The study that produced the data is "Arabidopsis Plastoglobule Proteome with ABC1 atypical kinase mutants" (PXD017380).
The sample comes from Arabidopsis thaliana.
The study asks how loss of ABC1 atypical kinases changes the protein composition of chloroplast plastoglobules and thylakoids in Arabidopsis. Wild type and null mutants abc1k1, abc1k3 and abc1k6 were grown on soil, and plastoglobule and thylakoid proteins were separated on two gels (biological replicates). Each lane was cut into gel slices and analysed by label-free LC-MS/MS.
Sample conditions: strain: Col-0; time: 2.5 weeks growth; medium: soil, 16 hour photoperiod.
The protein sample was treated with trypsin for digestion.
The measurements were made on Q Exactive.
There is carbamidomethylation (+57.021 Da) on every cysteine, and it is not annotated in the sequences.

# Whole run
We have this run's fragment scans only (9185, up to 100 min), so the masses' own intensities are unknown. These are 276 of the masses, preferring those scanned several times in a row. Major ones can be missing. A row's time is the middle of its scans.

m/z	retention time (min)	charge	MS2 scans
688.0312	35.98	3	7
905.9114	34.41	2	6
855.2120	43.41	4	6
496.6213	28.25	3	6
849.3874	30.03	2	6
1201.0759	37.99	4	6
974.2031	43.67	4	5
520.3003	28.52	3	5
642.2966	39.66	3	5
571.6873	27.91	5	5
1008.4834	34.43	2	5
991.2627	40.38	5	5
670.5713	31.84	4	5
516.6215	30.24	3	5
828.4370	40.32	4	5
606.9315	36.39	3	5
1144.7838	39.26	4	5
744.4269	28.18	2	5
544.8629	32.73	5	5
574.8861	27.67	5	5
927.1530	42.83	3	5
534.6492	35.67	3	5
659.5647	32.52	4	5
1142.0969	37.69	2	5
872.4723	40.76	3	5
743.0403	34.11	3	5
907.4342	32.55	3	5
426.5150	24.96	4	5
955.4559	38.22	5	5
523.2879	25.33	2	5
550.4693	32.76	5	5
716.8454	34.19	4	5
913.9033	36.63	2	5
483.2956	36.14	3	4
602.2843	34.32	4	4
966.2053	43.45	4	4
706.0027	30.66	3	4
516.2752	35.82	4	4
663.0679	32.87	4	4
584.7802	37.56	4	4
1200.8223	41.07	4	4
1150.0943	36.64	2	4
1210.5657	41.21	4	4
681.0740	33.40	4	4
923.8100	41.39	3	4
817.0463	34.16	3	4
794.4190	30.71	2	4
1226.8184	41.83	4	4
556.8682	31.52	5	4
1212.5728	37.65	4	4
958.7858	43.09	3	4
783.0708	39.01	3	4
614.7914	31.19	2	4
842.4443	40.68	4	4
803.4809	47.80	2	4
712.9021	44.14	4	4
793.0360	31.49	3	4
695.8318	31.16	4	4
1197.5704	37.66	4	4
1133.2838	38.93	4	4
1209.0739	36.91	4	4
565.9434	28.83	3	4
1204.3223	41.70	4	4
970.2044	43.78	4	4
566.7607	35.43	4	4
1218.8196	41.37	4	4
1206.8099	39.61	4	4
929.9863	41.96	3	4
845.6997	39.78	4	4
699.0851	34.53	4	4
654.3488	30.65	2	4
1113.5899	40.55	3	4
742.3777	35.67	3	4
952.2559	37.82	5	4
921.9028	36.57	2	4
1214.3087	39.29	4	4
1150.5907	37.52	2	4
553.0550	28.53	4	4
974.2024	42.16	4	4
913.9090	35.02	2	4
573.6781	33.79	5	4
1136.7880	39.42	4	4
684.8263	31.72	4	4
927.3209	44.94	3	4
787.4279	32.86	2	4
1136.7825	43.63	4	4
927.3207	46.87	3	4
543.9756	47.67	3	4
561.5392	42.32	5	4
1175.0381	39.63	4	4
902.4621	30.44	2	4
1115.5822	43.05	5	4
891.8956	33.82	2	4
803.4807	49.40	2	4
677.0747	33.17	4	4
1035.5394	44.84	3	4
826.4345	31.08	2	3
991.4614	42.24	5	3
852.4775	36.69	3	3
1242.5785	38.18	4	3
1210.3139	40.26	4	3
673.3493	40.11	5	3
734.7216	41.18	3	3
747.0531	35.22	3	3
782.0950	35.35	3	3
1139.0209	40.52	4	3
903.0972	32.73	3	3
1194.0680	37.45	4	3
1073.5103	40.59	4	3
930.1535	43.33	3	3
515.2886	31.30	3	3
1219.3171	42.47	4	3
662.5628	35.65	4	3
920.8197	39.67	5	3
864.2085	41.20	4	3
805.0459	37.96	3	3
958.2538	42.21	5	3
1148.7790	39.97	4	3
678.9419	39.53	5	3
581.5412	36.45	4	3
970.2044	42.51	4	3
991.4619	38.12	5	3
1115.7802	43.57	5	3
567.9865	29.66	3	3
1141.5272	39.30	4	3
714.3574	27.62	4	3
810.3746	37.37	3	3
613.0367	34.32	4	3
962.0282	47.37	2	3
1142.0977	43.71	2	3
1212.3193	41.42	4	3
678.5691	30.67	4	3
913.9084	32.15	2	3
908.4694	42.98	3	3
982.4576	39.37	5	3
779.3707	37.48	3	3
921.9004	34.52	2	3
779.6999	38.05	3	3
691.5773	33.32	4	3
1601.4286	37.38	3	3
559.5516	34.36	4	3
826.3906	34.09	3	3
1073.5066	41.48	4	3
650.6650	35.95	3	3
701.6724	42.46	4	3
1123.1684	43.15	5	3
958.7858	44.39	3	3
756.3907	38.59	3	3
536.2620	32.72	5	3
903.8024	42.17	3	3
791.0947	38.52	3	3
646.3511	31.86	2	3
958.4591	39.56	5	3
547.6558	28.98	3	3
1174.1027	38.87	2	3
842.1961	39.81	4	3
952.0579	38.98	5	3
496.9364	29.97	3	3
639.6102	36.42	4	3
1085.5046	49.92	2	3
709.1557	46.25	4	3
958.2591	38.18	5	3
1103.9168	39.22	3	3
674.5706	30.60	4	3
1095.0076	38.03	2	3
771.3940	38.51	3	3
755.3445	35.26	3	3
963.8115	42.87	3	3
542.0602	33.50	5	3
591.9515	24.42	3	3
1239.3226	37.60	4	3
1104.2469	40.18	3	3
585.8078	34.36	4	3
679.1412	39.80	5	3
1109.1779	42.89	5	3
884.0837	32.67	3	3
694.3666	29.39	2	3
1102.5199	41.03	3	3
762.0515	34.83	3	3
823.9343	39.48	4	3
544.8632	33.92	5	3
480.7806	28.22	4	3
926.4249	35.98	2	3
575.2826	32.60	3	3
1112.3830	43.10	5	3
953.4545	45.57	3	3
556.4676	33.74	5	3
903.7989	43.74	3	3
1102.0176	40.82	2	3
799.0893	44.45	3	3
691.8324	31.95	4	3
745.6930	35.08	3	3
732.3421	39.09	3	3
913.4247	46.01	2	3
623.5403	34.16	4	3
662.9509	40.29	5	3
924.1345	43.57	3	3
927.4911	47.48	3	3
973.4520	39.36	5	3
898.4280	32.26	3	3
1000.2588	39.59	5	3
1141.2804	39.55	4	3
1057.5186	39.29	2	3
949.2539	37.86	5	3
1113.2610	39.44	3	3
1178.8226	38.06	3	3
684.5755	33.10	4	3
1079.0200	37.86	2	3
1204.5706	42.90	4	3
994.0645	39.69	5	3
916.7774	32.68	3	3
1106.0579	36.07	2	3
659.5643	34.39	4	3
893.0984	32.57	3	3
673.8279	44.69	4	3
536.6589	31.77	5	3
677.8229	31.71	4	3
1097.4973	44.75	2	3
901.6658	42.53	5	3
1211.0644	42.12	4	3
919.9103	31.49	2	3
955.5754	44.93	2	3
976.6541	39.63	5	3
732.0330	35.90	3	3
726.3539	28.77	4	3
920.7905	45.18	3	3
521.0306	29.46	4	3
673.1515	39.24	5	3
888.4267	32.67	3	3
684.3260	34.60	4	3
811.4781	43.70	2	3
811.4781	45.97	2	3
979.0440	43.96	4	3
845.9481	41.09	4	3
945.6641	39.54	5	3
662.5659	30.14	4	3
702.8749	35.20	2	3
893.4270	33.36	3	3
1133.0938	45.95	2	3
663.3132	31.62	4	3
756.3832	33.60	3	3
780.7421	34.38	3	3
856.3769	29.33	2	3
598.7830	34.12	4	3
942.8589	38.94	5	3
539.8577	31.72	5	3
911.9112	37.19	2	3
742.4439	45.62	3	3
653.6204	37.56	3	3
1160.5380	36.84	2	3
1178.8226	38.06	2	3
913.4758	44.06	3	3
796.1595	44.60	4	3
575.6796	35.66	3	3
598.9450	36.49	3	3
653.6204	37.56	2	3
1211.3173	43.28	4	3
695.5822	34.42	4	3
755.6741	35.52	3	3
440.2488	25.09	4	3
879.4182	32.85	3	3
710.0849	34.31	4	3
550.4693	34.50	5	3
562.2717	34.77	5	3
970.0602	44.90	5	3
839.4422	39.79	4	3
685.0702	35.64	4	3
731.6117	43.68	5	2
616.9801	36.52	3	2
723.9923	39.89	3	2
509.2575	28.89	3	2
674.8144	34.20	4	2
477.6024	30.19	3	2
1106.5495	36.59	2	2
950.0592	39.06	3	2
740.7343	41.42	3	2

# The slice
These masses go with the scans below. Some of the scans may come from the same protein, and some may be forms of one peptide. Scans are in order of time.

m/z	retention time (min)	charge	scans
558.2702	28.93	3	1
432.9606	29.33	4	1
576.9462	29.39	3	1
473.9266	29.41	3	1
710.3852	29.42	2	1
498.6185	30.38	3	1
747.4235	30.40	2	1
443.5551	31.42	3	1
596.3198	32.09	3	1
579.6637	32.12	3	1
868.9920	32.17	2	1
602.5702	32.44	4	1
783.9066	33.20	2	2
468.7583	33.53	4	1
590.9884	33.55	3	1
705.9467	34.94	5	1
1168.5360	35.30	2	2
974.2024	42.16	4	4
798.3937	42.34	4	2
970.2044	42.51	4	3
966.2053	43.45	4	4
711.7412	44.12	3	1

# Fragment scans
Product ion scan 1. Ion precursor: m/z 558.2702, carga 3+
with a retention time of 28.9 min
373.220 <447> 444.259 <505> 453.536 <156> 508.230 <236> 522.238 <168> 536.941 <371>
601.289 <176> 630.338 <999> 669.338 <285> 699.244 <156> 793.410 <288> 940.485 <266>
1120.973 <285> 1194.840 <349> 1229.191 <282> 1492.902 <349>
Potential peptides:
#1 DGRM(ox)EKFYWAPTR	90%
Fragment assignments: 373.220 is y(3); 444.259 is y(4); 630.338 is y(5); 793.410 is y(6); 940.485 is y(7); 522.238 is b(8)(2+); 669.338 is b(6)-CH4SO; 536.941 is p-CH4SO(3+)

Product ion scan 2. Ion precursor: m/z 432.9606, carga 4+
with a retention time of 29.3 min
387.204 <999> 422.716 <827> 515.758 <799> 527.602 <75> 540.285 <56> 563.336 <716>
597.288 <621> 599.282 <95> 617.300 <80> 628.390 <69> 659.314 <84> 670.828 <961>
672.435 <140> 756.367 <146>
Potential peptides:
#1 MEKFYWAPTREDR	90%
Fragment assignments: 387.204 is y(6)(2+); 422.716 is y(7)(2+); 515.758 is y(8)(2+); 597.288 is y(9)(2+); 670.828 is y(10)(2+); 659.314 is y(5)-NH3; 756.367 is y(6)-NH3; 599.282 is int PTRED

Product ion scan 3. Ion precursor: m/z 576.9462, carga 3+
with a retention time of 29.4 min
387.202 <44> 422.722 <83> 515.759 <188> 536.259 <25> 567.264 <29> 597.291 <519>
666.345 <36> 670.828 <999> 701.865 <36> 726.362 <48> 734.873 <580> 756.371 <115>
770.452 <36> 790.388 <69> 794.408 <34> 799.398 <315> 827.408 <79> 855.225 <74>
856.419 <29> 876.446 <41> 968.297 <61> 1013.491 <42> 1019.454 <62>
Same neutral mass as scan 2, in a different charge state and at about the same time. Recurring here: that scan's y(6)(2+), y(7)(2+), y(8)(2+), y(9)(2+) and y(10)(2+).
Potential peptides:
#1 MEKFYWAPTREDR	99%
Fragment assignments: 387.202 is y(6)(2+); 422.722 is y(7)(2+); 515.759 is y(8)(2+); 597.291 is y(9)(2+); 670.828 is y(10)(2+); 734.873 is y(11)(2+); 799.398 is y(12)(2+); 536.259 is b(4); 756.371 is y(6)-NH3; 827.408 is y(7)-NH3; 1013.491 is y(8)-NH3; 726.362 is y(11)-NH3(2+); 790.388 is y(12)-H2O(2+)

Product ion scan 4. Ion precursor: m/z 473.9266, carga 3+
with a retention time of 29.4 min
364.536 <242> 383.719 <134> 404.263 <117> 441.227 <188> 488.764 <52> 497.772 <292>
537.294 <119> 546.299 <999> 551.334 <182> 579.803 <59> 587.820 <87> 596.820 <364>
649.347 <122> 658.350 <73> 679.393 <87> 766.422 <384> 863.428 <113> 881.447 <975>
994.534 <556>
Potential peptides:
#1 NLTPLDSQFKTR	99%
Fragment assignments: 404.263 is y(3); 551.334 is y(4); 679.393 is y(5); 766.422 is y(6); 383.719 is y(6)(2+); 881.447 is y(7); 441.227 is y(7)(2+); 994.534 is y(8); 497.772 is y(8)(2+); 546.299 is y(9)(2+); 364.536 is y(9)(3+); 596.820 is y(10)(2+); 863.428 is y(7)-H2O; 488.764 is y(8)-H2O(2+); 537.294 is y(9)-H2O(2+); 587.820 is y(10)-H2O(2+)

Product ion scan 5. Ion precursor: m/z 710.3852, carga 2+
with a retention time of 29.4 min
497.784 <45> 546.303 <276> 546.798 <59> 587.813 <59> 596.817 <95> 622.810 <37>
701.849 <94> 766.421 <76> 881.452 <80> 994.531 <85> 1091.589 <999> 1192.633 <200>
Same neutral mass as scan 4, at another charge and at about the same time. The peaks in common include scan 4's y(6), y(7), y(8), y(9)(2+) and y(10)(2+).
Potential peptides:
#1 NLTPLDSQFKTR	90%
Fragment assignments: 766.421 is y(6); 881.452 is y(7); 994.531 is y(8); 1091.589 is y(9); 546.303 is y(9)(2+); 1192.633 is y(10); 596.817 is y(10)(2+); 587.813 is y(10)-H2O(2+)

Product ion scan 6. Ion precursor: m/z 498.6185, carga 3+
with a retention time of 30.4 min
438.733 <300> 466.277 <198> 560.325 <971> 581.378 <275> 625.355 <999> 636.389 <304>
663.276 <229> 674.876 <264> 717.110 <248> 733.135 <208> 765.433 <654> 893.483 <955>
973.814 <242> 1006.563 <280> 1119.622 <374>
Potential peptides:
#1 SSSILIQEGLYRK	99%
Fragment assignments: 466.277 is y(3); 636.389 is y(5); 765.433 is y(6); 893.483 is y(7); 1006.563 is y(8); 560.325 is y(9)(2+); 438.733 is y(7)-NH3(2+)

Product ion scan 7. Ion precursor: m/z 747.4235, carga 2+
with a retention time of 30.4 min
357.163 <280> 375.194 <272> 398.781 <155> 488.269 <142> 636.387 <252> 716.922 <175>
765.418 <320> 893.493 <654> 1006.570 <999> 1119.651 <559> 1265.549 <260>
Same neutral mass as scan 6, in a different charge state and at about the same time. The peaks in common include that scan's y(5), y(6), y(7) and y(8).
Potential peptides:
#1 SSSILIQEGLYRK	90%
Fragment assignments: 636.387 is y(5); 765.418 is y(6); 893.493 is y(7); 1006.570 is y(8); 1119.651 is y(9); 375.194 is b(4); 488.269 is b(5)

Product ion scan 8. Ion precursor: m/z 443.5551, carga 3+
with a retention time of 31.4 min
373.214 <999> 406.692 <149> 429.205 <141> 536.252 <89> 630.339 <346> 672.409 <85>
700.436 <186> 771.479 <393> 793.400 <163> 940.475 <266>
Against scan 1, the neutral mass is about 344.15 Da lighter. Shared peaks include scan 1's y(3), y(5), y(6) and y(7).
Potential peptides:
#1 MEKFYWAPTR	90%
Fragment assignments: 373.214 is y(3); 630.339 is y(5); 793.400 is y(6); 940.475 is y(7); 536.252 is b(4)

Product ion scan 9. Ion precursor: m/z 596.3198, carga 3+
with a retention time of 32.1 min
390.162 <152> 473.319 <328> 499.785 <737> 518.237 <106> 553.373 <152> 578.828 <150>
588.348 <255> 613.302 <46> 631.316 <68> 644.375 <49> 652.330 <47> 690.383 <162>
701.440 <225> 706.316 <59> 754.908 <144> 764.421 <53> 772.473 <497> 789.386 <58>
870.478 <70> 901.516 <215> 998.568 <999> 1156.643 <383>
Potential peptides:
#1 M(ox)LEQIGTPEALDLRGK	99%
Fragment assignments: 473.319 is y(4); 588.348 is y(5); 701.440 is y(6); 772.473 is y(7); 901.516 is y(8); 998.568 is y(9); 499.785 is y(9)(2+); 1156.643 is y(11); 578.828 is y(11)(2+); 518.237 is b(4); 631.316 is b(5); 789.386 is b(7); 690.383 is y(13)-H2O(2+); 754.908 is y(14)-H2O(2+); 613.302 is b(5)-H2O

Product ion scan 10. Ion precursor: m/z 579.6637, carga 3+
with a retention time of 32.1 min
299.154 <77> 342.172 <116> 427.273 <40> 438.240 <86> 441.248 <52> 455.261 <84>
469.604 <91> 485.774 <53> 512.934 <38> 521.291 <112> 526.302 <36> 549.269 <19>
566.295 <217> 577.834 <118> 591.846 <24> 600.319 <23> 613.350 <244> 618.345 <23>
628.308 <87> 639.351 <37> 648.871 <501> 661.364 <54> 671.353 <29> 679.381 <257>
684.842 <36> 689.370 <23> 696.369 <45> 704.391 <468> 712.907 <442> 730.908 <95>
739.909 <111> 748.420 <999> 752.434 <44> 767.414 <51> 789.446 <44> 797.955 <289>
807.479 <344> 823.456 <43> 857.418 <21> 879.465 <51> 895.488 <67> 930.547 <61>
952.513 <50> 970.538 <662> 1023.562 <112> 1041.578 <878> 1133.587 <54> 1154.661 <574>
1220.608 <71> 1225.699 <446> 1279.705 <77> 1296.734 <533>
Potential peptides:
#1 AAVAQAALAYKLYQQK	99%
Fragment assignments: 566.295 is y(4); 679.381 is y(5); 807.479 is y(6); 970.538 is y(7); 485.774 is y(7)(2+); 1041.578 is y(8); 521.291 is y(8)(2+); 1154.661 is y(9); 577.834 is y(9)(2+); 1225.699 is y(10); 613.350 is y(10)(2+); 1296.734 is y(11); 648.871 is y(11)(2+); 712.907 is y(12)(2+); 748.420 is y(13)(2+); 797.955 is y(14)(2+); 441.248 is b(5); 549.269 is y(4)-NH3; 1279.705 is y(11)-NH3; 704.391 is y(12)-NH3(2+); 739.909 is y(13)-NH3(2+); 789.446 is y(14)-NH3(2+)

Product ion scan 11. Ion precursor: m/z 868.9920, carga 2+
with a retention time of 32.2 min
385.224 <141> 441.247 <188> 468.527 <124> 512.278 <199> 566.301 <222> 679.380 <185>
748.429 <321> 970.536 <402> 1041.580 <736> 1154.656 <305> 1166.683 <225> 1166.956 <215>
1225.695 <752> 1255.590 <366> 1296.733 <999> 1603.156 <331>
The same neutral mass as scan 10, in a different charge state and at about the same time. Recurring here: that scan's y(4), y(5), y(7), y(8), y(9), y(10), y(11) and y(13)(2+).
Potential peptides:
#1 AAVAQAALAYKLYQQK	99%
Fragment assignments: 566.301 is y(4); 679.380 is y(5); 970.536 is y(7); 1041.580 is y(8); 1154.656 is y(9); 1225.695 is y(10); 1296.733 is y(11); 748.429 is y(13)(2+); 441.247 is b(5); 512.278 is b(6)

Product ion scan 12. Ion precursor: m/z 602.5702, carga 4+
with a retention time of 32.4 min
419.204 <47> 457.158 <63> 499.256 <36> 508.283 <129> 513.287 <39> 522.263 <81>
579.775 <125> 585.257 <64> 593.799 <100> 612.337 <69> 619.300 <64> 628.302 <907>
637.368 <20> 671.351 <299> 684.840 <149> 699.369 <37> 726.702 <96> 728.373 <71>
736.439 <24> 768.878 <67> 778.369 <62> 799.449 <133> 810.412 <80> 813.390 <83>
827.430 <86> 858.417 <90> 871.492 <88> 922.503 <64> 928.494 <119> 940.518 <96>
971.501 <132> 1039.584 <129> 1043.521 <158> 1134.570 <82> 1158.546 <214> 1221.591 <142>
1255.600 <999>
Potential peptides:
#1 VLQSLKDSPAIPDDEKYSFVR	90%
Fragment assignments: 508.283 is y(4); 671.351 is y(5); 799.449 is y(6); 928.494 is y(7); 1043.521 is y(8); 522.263 is y(8)(2+); 1158.546 is y(9); 579.775 is y(9)(2+); 1255.600 is y(10); 628.302 is y(10)(2+); 419.204 is y(10)(3+); 684.840 is y(11)(2+); 871.492 is b(8); 1039.584 is b(10); 619.300 is y(10)-H2O(2+); 457.158 is int PDDE; 585.257 is int PDDEK

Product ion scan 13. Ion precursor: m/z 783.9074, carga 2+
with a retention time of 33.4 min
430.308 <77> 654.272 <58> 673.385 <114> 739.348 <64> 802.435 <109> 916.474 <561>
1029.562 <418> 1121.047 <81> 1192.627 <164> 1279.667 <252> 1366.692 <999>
Potential peptides:
#1 TVSSYLNEENALVK	99%
Fragment assignments: 430.308 is y(4); 673.385 is y(6); 802.435 is y(7); 916.474 is y(8); 1029.562 is y(9); 1192.627 is y(10); 1279.667 is y(11); 1366.692 is y(12)

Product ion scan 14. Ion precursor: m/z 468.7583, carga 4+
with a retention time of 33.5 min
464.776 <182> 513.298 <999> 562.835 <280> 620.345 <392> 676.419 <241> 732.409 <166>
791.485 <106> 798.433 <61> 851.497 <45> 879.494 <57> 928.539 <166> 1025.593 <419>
Potential peptides:
#1 LYNEIDVPHDRLLFK	90%
Fragment assignments: 791.485 is y(6); 928.539 is y(7); 464.776 is y(7)(2+); 1025.593 is y(8); 513.298 is y(8)(2+); 562.835 is y(9)(2+); 620.345 is y(10)(2+); 798.433 is y(13)(2+); 732.409 is y(12)-H2O(2+)

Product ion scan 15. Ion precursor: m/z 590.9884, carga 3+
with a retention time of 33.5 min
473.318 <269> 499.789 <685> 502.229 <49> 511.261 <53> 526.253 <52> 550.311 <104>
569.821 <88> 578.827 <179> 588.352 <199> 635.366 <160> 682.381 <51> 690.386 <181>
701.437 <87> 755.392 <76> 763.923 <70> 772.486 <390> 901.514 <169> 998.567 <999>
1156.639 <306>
Compared with scan 9, this peptide measures about 15.99 Da lighter. Shared peaks include that scan's y(5), y(6), y(7), y(8), y(9), y(9)(2+), y(11) and y(11)(2+).
Potential peptides:
#1 MLEQIGTPEALDLRGK	99%
Fragment assignments: 473.318 is y(4); 588.352 is y(5); 701.437 is y(6); 772.486 is y(7); 901.514 is y(8); 998.567 is y(9); 499.789 is y(9)(2+); 550.311 is y(10)(2+); 1156.639 is y(11); 578.827 is y(11)(2+); 635.366 is y(12)(2+); 763.923 is y(14)(2+); 502.229 is b(4); 569.821 is y(11)-H2O(2+); 690.386 is y(13)-H2O(2+); 755.392 is y(14)-NH3(2+); 526.253 is int PEALD

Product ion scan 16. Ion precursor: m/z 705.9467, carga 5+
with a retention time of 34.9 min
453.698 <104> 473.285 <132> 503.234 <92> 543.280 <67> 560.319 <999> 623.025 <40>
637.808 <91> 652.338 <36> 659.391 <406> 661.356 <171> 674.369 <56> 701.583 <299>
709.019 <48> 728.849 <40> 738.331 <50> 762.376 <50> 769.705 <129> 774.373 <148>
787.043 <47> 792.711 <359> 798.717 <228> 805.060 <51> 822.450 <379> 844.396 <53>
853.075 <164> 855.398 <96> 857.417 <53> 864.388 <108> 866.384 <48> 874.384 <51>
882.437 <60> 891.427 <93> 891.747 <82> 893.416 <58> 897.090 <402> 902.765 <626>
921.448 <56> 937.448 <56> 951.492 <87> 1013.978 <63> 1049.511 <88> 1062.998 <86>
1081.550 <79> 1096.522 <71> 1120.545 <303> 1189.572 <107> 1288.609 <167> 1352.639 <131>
Potential peptides:
#1 GKGMVDSVFQAPM(ox)GTGTHHAVLSSYEYVSQGLR	90%
Fragment assignments: 473.285 is y(4); 560.319 is y(5); 659.391 is y(6); 822.450 is y(7); 951.492 is y(8); 1288.609 is y(11); 1081.550 is y(20)(2+); 774.373 is b(8); 921.448 is b(9); 1049.511 is b(10); 1120.545 is b(11); 1062.998 is b(21)(2+); 1352.639 is b(26)(2+); 543.280 is y(5)-NH3; 1096.522 is y(9)-H2O

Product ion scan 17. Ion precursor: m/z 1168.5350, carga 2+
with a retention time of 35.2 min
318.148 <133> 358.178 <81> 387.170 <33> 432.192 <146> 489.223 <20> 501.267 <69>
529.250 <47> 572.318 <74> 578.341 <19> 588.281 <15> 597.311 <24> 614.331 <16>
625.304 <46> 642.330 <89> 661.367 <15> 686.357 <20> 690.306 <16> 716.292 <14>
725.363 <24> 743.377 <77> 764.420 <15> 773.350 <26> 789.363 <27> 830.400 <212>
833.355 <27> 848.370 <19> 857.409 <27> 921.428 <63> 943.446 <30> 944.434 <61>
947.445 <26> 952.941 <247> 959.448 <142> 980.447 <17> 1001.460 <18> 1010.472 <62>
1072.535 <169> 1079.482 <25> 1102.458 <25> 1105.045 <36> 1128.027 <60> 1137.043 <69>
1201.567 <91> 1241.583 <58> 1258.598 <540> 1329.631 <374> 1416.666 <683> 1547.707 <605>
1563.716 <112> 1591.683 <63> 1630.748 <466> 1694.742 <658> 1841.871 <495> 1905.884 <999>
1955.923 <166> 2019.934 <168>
Potential peptides:
#1 M(ox)GINPIM(ox)MSAGELESGNAGEPAK	98%
Fragment assignments: 501.267 is y(5); 686.357 is y(7); 743.377 is y(8); 830.400 is y(9); 959.448 is y(10); 1072.535 is y(11); 1201.567 is y(12); 1258.598 is y(13); 1329.631 is y(14); 1416.666 is y(15); 1547.707 is y(16); 1694.742 is y(17); 952.941 is y(19)(2+); 318.148 is b(3); 432.192 is b(4); 529.250 is b(5); 642.330 is b(6); 789.363 is b(7); 725.363 is y(8)-H2O; 1241.583 is y(13)-NH3; 1630.748 is y(17)-CH4SO; 944.434 is y(19)-NH3(2+); 1001.460 is y(20)-NH3(2+); 625.304 is b(6)-NH3; 943.446 is b(9)-CH4SO; 614.331 is a(6); 358.178 is int PIM(ox); 489.223 is int PIM(ox)M

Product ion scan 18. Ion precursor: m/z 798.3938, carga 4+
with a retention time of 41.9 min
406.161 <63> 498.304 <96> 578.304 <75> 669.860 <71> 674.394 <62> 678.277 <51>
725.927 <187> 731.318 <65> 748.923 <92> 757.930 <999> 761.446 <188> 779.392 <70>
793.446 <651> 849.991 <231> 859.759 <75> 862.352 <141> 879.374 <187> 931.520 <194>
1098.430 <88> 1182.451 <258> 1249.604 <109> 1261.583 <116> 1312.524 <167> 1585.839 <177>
Potential peptides:
#1 QYNLDNMMDGFYIAPAFM(ox)DKLVVHITK	90%
Fragment assignments: 498.304 is y(4); 757.930 is y(13)(2+); 793.446 is y(14)(2+); 849.991 is y(15)(2+); 931.520 is y(16)(2+); 879.374 is b(7); 1182.451 is b(10); 725.927 is y(13)-CH4SO(2+); 748.923 is y(13)-H2O(2+); 761.446 is y(14)-CH4SO(2+); 862.352 is b(7)-NH3

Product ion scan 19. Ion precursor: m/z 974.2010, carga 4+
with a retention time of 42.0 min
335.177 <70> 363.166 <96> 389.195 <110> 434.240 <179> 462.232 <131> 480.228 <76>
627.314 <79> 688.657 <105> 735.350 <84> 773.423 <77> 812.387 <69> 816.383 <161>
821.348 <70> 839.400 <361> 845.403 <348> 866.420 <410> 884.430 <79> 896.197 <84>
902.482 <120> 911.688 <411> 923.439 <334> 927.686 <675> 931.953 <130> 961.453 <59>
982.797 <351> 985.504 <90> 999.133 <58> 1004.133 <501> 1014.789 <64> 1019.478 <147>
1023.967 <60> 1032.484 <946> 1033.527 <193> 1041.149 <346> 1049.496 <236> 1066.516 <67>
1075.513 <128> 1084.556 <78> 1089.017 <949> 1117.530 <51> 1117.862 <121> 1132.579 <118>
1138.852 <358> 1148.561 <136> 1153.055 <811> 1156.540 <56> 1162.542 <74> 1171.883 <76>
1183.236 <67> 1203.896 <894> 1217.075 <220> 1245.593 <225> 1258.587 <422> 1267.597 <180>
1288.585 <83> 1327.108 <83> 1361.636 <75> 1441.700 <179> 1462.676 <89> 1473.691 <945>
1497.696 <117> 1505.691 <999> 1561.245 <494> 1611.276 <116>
Potential peptides:
#1 EGPPVFEQPEM(diox)TYEKLMEYGNMLVM(ox)EQENVKR	20%
#2 EGPPVFEQPEM(ox)TYEKLM(diox)EYGNMLVMEQENVKR	5%
#3 none of these	75%
Positional isomers that this scan does not fully resolve.
Fragment assignments under the best match: 773.423 is y(6); 902.482 is y(7); 1049.496 is y(8); 1148.561 is y(9); 1505.691 is y(24)(2+); 1004.133 is y(24)(3+); 1138.852 is y(27)(3+); 1171.883 is y(28)(3+); 927.686 is y(30)(4+); 627.314 is b(6); 884.430 is b(8); 985.504 is y(8)-CH4SO; 1032.484 is y(8)-NH3; 1473.691 is y(24)-CH4SO(2+); 363.166 is b(4)-H2O; 462.232 is b(5)-H2O; 866.420 is b(8)-H2O

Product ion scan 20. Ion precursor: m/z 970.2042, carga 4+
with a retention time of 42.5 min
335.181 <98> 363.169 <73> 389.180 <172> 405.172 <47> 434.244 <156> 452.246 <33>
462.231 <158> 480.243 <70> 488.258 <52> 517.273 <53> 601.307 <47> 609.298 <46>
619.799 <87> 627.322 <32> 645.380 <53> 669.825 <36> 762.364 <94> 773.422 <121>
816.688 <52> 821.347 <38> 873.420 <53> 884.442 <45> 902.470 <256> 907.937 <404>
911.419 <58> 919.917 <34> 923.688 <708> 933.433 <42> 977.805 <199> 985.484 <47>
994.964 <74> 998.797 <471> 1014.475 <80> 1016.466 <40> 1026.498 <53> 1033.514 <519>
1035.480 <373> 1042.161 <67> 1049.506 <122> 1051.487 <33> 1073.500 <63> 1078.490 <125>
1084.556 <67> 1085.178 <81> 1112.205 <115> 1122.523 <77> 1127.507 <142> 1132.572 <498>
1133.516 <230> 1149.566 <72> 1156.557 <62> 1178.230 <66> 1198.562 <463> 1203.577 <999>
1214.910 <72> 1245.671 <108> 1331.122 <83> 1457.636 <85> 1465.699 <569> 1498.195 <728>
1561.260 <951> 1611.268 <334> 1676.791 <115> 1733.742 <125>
Potential peptides:
#1 EGPPVFEQPEMTYEKLM(diox)EYGNMLVMEQENVKR	15%
#2 EGPPVFEQPEMTYEKLMEYGNM(diox)LVMEQENVKR	15%
#3 EGPPVFEQPEM(diox)TYEKLMEYGNMLVMEQENVKR	10%
#4 none of these	60%
Positional isomers that this scan does not fully resolve.
Fragment assignments under the best match: 645.380 is y(5); 773.422 is y(6); 902.470 is y(7); 1033.514 is y(8); 1132.572 is y(9); 1245.671 is y(10); 1122.523 is y(18)(2+); 998.797 is y(24)(3+); 1133.516 is y(27)(3+); 923.688 is y(30)(4+); 480.243 is b(5); 627.322 is b(6); 884.442 is y(7)-H2O; 1016.466 is y(8)-NH3; 911.419 is y(15)-H2O(2+); 1049.506 is y(17)-H2O(2+); 363.169 is b(4)-H2O; 462.231 is b(5)-H2O; 609.298 is b(6)-H2O

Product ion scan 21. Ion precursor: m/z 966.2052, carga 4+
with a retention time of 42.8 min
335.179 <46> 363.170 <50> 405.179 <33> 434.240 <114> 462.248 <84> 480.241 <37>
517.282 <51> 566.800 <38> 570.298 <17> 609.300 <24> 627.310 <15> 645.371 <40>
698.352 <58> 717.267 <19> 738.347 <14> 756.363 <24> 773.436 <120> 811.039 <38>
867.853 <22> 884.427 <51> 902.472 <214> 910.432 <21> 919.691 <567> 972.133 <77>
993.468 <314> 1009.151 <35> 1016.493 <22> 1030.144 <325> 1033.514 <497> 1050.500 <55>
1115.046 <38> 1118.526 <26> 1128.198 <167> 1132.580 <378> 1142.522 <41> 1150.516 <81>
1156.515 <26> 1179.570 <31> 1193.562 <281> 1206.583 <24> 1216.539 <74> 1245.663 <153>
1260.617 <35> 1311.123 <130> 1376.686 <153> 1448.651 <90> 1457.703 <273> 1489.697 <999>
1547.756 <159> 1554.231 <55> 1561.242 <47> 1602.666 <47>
Potential peptides:
#1 EGPPVFEQPEMTYEKLM(ox)EYGNMLVMEQENVKR	90%
#2 EGPPVFEQPEMTYEKLMEYGNM(ox)LVMEQENVKR	5%
Positional isomers that this scan does not fully resolve.
Fragment assignments under the best match: 645.371 is y(5); 773.436 is y(6); 902.472 is y(7); 1033.514 is y(8); 1132.580 is y(9); 566.800 is y(9)(2+); 1245.663 is y(10); 1376.686 is y(11); 1547.756 is y(13); 1050.500 is y(17)(2+); 1260.617 is y(20)(2+); 1311.123 is y(21)(2+); 1489.697 is y(24)(2+); 993.468 is y(24)(3+); 1128.198 is y(27)(3+); 1193.562 is y(29)(3+); 919.691 is y(30)(4+); 480.241 is b(5); 627.310 is b(6); 756.363 is b(7); 884.427 is b(8); 1016.493 is y(8)-NH3; 1457.703 is y(24)-CH4SO(2+); 363.170 is b(4)-H2O; 609.300 is b(6)-H2O; 738.347 is b(7)-H2O; 405.179 is int FEQ; 698.352 is int PPVFEQ

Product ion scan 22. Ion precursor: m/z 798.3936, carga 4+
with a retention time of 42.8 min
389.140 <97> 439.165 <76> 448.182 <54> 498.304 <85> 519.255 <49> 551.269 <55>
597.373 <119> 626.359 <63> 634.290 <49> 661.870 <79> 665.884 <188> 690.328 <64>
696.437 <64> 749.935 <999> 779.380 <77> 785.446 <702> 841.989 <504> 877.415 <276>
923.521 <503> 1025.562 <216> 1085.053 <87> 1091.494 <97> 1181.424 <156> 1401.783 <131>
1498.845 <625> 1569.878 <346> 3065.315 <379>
Potential peptides:
#1 QYNLDNM(ox)MDGFYIAPAFMDKLVVHITK	60%
#2 QYNLDNMM(ox)DGFYIAPAFMDKLVVHITK	30%
Positional isomers that this scan does not fully resolve.
Fragment assignments under the best match: 498.304 is y(4); 597.373 is y(5); 696.437 is y(6); 665.884 is y(11)(2+); 1401.783 is y(12); 1498.845 is y(13); 749.935 is y(13)(2+); 1569.878 is y(14); 785.446 is y(14)(2+); 841.989 is y(15)(2+); 923.521 is y(16)(2+); 1025.562 is y(18)(2+); 519.255 is b(4); 634.290 is b(5); 389.140 is b(3)-NH3; 1181.424 is b(10)-NH3; 690.328 is int PAFMDK

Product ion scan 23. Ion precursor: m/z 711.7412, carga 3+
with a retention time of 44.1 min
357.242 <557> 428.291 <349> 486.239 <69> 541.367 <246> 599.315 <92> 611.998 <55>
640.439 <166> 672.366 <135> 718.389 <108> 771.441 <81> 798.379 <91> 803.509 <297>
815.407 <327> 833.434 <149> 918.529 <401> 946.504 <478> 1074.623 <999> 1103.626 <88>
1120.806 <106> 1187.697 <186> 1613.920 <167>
Potential peptides:
#1 NKQDLFSLLGVDYVIAPLK	99%
Fragment assignments: 428.291 is y(4); 541.367 is y(5); 640.439 is y(6); 803.509 is y(7); 918.529 is y(8); 1074.623 is y(10); 1187.697 is y(11); 486.239 is b(4); 599.315 is b(5); 946.504 is b(8); 815.407 is b(7)-H2O

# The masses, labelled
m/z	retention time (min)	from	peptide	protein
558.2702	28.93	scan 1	DGRM(ox)EKFYWAPTR	RCA
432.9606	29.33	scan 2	MEKFYWAPTREDR	RCA
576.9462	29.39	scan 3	MEKFYWAPTREDR	RCA
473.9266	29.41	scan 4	NLTPLDSQFKTR	SUFE1
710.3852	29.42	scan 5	NLTPLDSQFKTR	SUFE1
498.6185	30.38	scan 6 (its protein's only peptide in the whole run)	SSSILIQEGLYRK	Tetratricopeptide repeat (TPR)-like superfamily protein (A0A5S9Y0N6) (rests on one peptide)
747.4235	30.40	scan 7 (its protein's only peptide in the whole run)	SSSILIQEGLYRK	Tetratricopeptide repeat (TPR)-like superfamily protein (A0A5S9Y0N6) (rests on one peptide)
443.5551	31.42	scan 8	MEKFYWAPTR	RCA
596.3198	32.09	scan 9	M(ox)LEQIGTPEALDLRGK	Transaldolase (A0A654G0W2)
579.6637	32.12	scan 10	AAVAQAALAYKLYQQK	Transaldolase (A0A654G0W2)
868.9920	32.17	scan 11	AAVAQAALAYKLYQQK	Transaldolase (A0A654G0W2)
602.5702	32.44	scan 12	VLQSLKDSPAIPDDEKYSFVR	transaldolase (F4IC59)
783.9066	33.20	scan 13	TVSSYLNEENALVK	FAD dependent oxidoreductase domain-containing protein (A0A654GEX8)
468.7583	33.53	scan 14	LYNEIDVPHDRLLFK	transaldolase (F4IC59)
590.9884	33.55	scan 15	MLEQIGTPEALDLRGK	Transaldolase (A0A654G0W2)
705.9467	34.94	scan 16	GKGMVDSVFQAPM(ox)GTGTHHAVLSSYEYVSQGLR	RCA
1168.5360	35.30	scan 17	M(ox)GINPIM(ox)MSAGELESGNAGEPAK	RCA
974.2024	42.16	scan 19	EGPPVFEQPEM(diox)TYEKLMEYGNMLVM(ox)EQENVKR (only a guess)	RCA, if the peptide is right
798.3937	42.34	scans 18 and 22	QYNLDNMMDGFYIAPAFM(ox)DKLVVHITK	RCA
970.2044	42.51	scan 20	EGPPVFEQPEMTYEKLM(diox)EYGNMLVMEQENVKR (only a guess)	RCA, if the peptide is right
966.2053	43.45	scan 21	EGPPVFEQPEMTYEKLM(ox)EYGNMLVMEQENVKR (site uncertain)	RCA
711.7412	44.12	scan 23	NKQDLFSLLGVDYVIAPLK	transaldolase (F4IC59)

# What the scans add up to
- Scans 1, 2, 3, 8, 16, 17, 18, 21 and 22: 7 peptides of Ribulose bisphosphate carboxylase/oxygenase activase, chloroplastic (RCA, P10896). These scans cover residues 88-147, 182-204, 297-312 and 378-409 of its 474 residues. Scans 19 and 20 may belong here too.
- Scans 9, 10, 11 and 15: 2 peptides of Transaldolase (AN1_LOCUS22108, A0A654G0W2). These scans cover residues 281-312 of its 438 residues.
- Scans 12, 14 and 23: 3 peptides of transaldolase (At1g12230, F4IC59). These scans cover residues 209-223 and 324-363 of its 427 residues.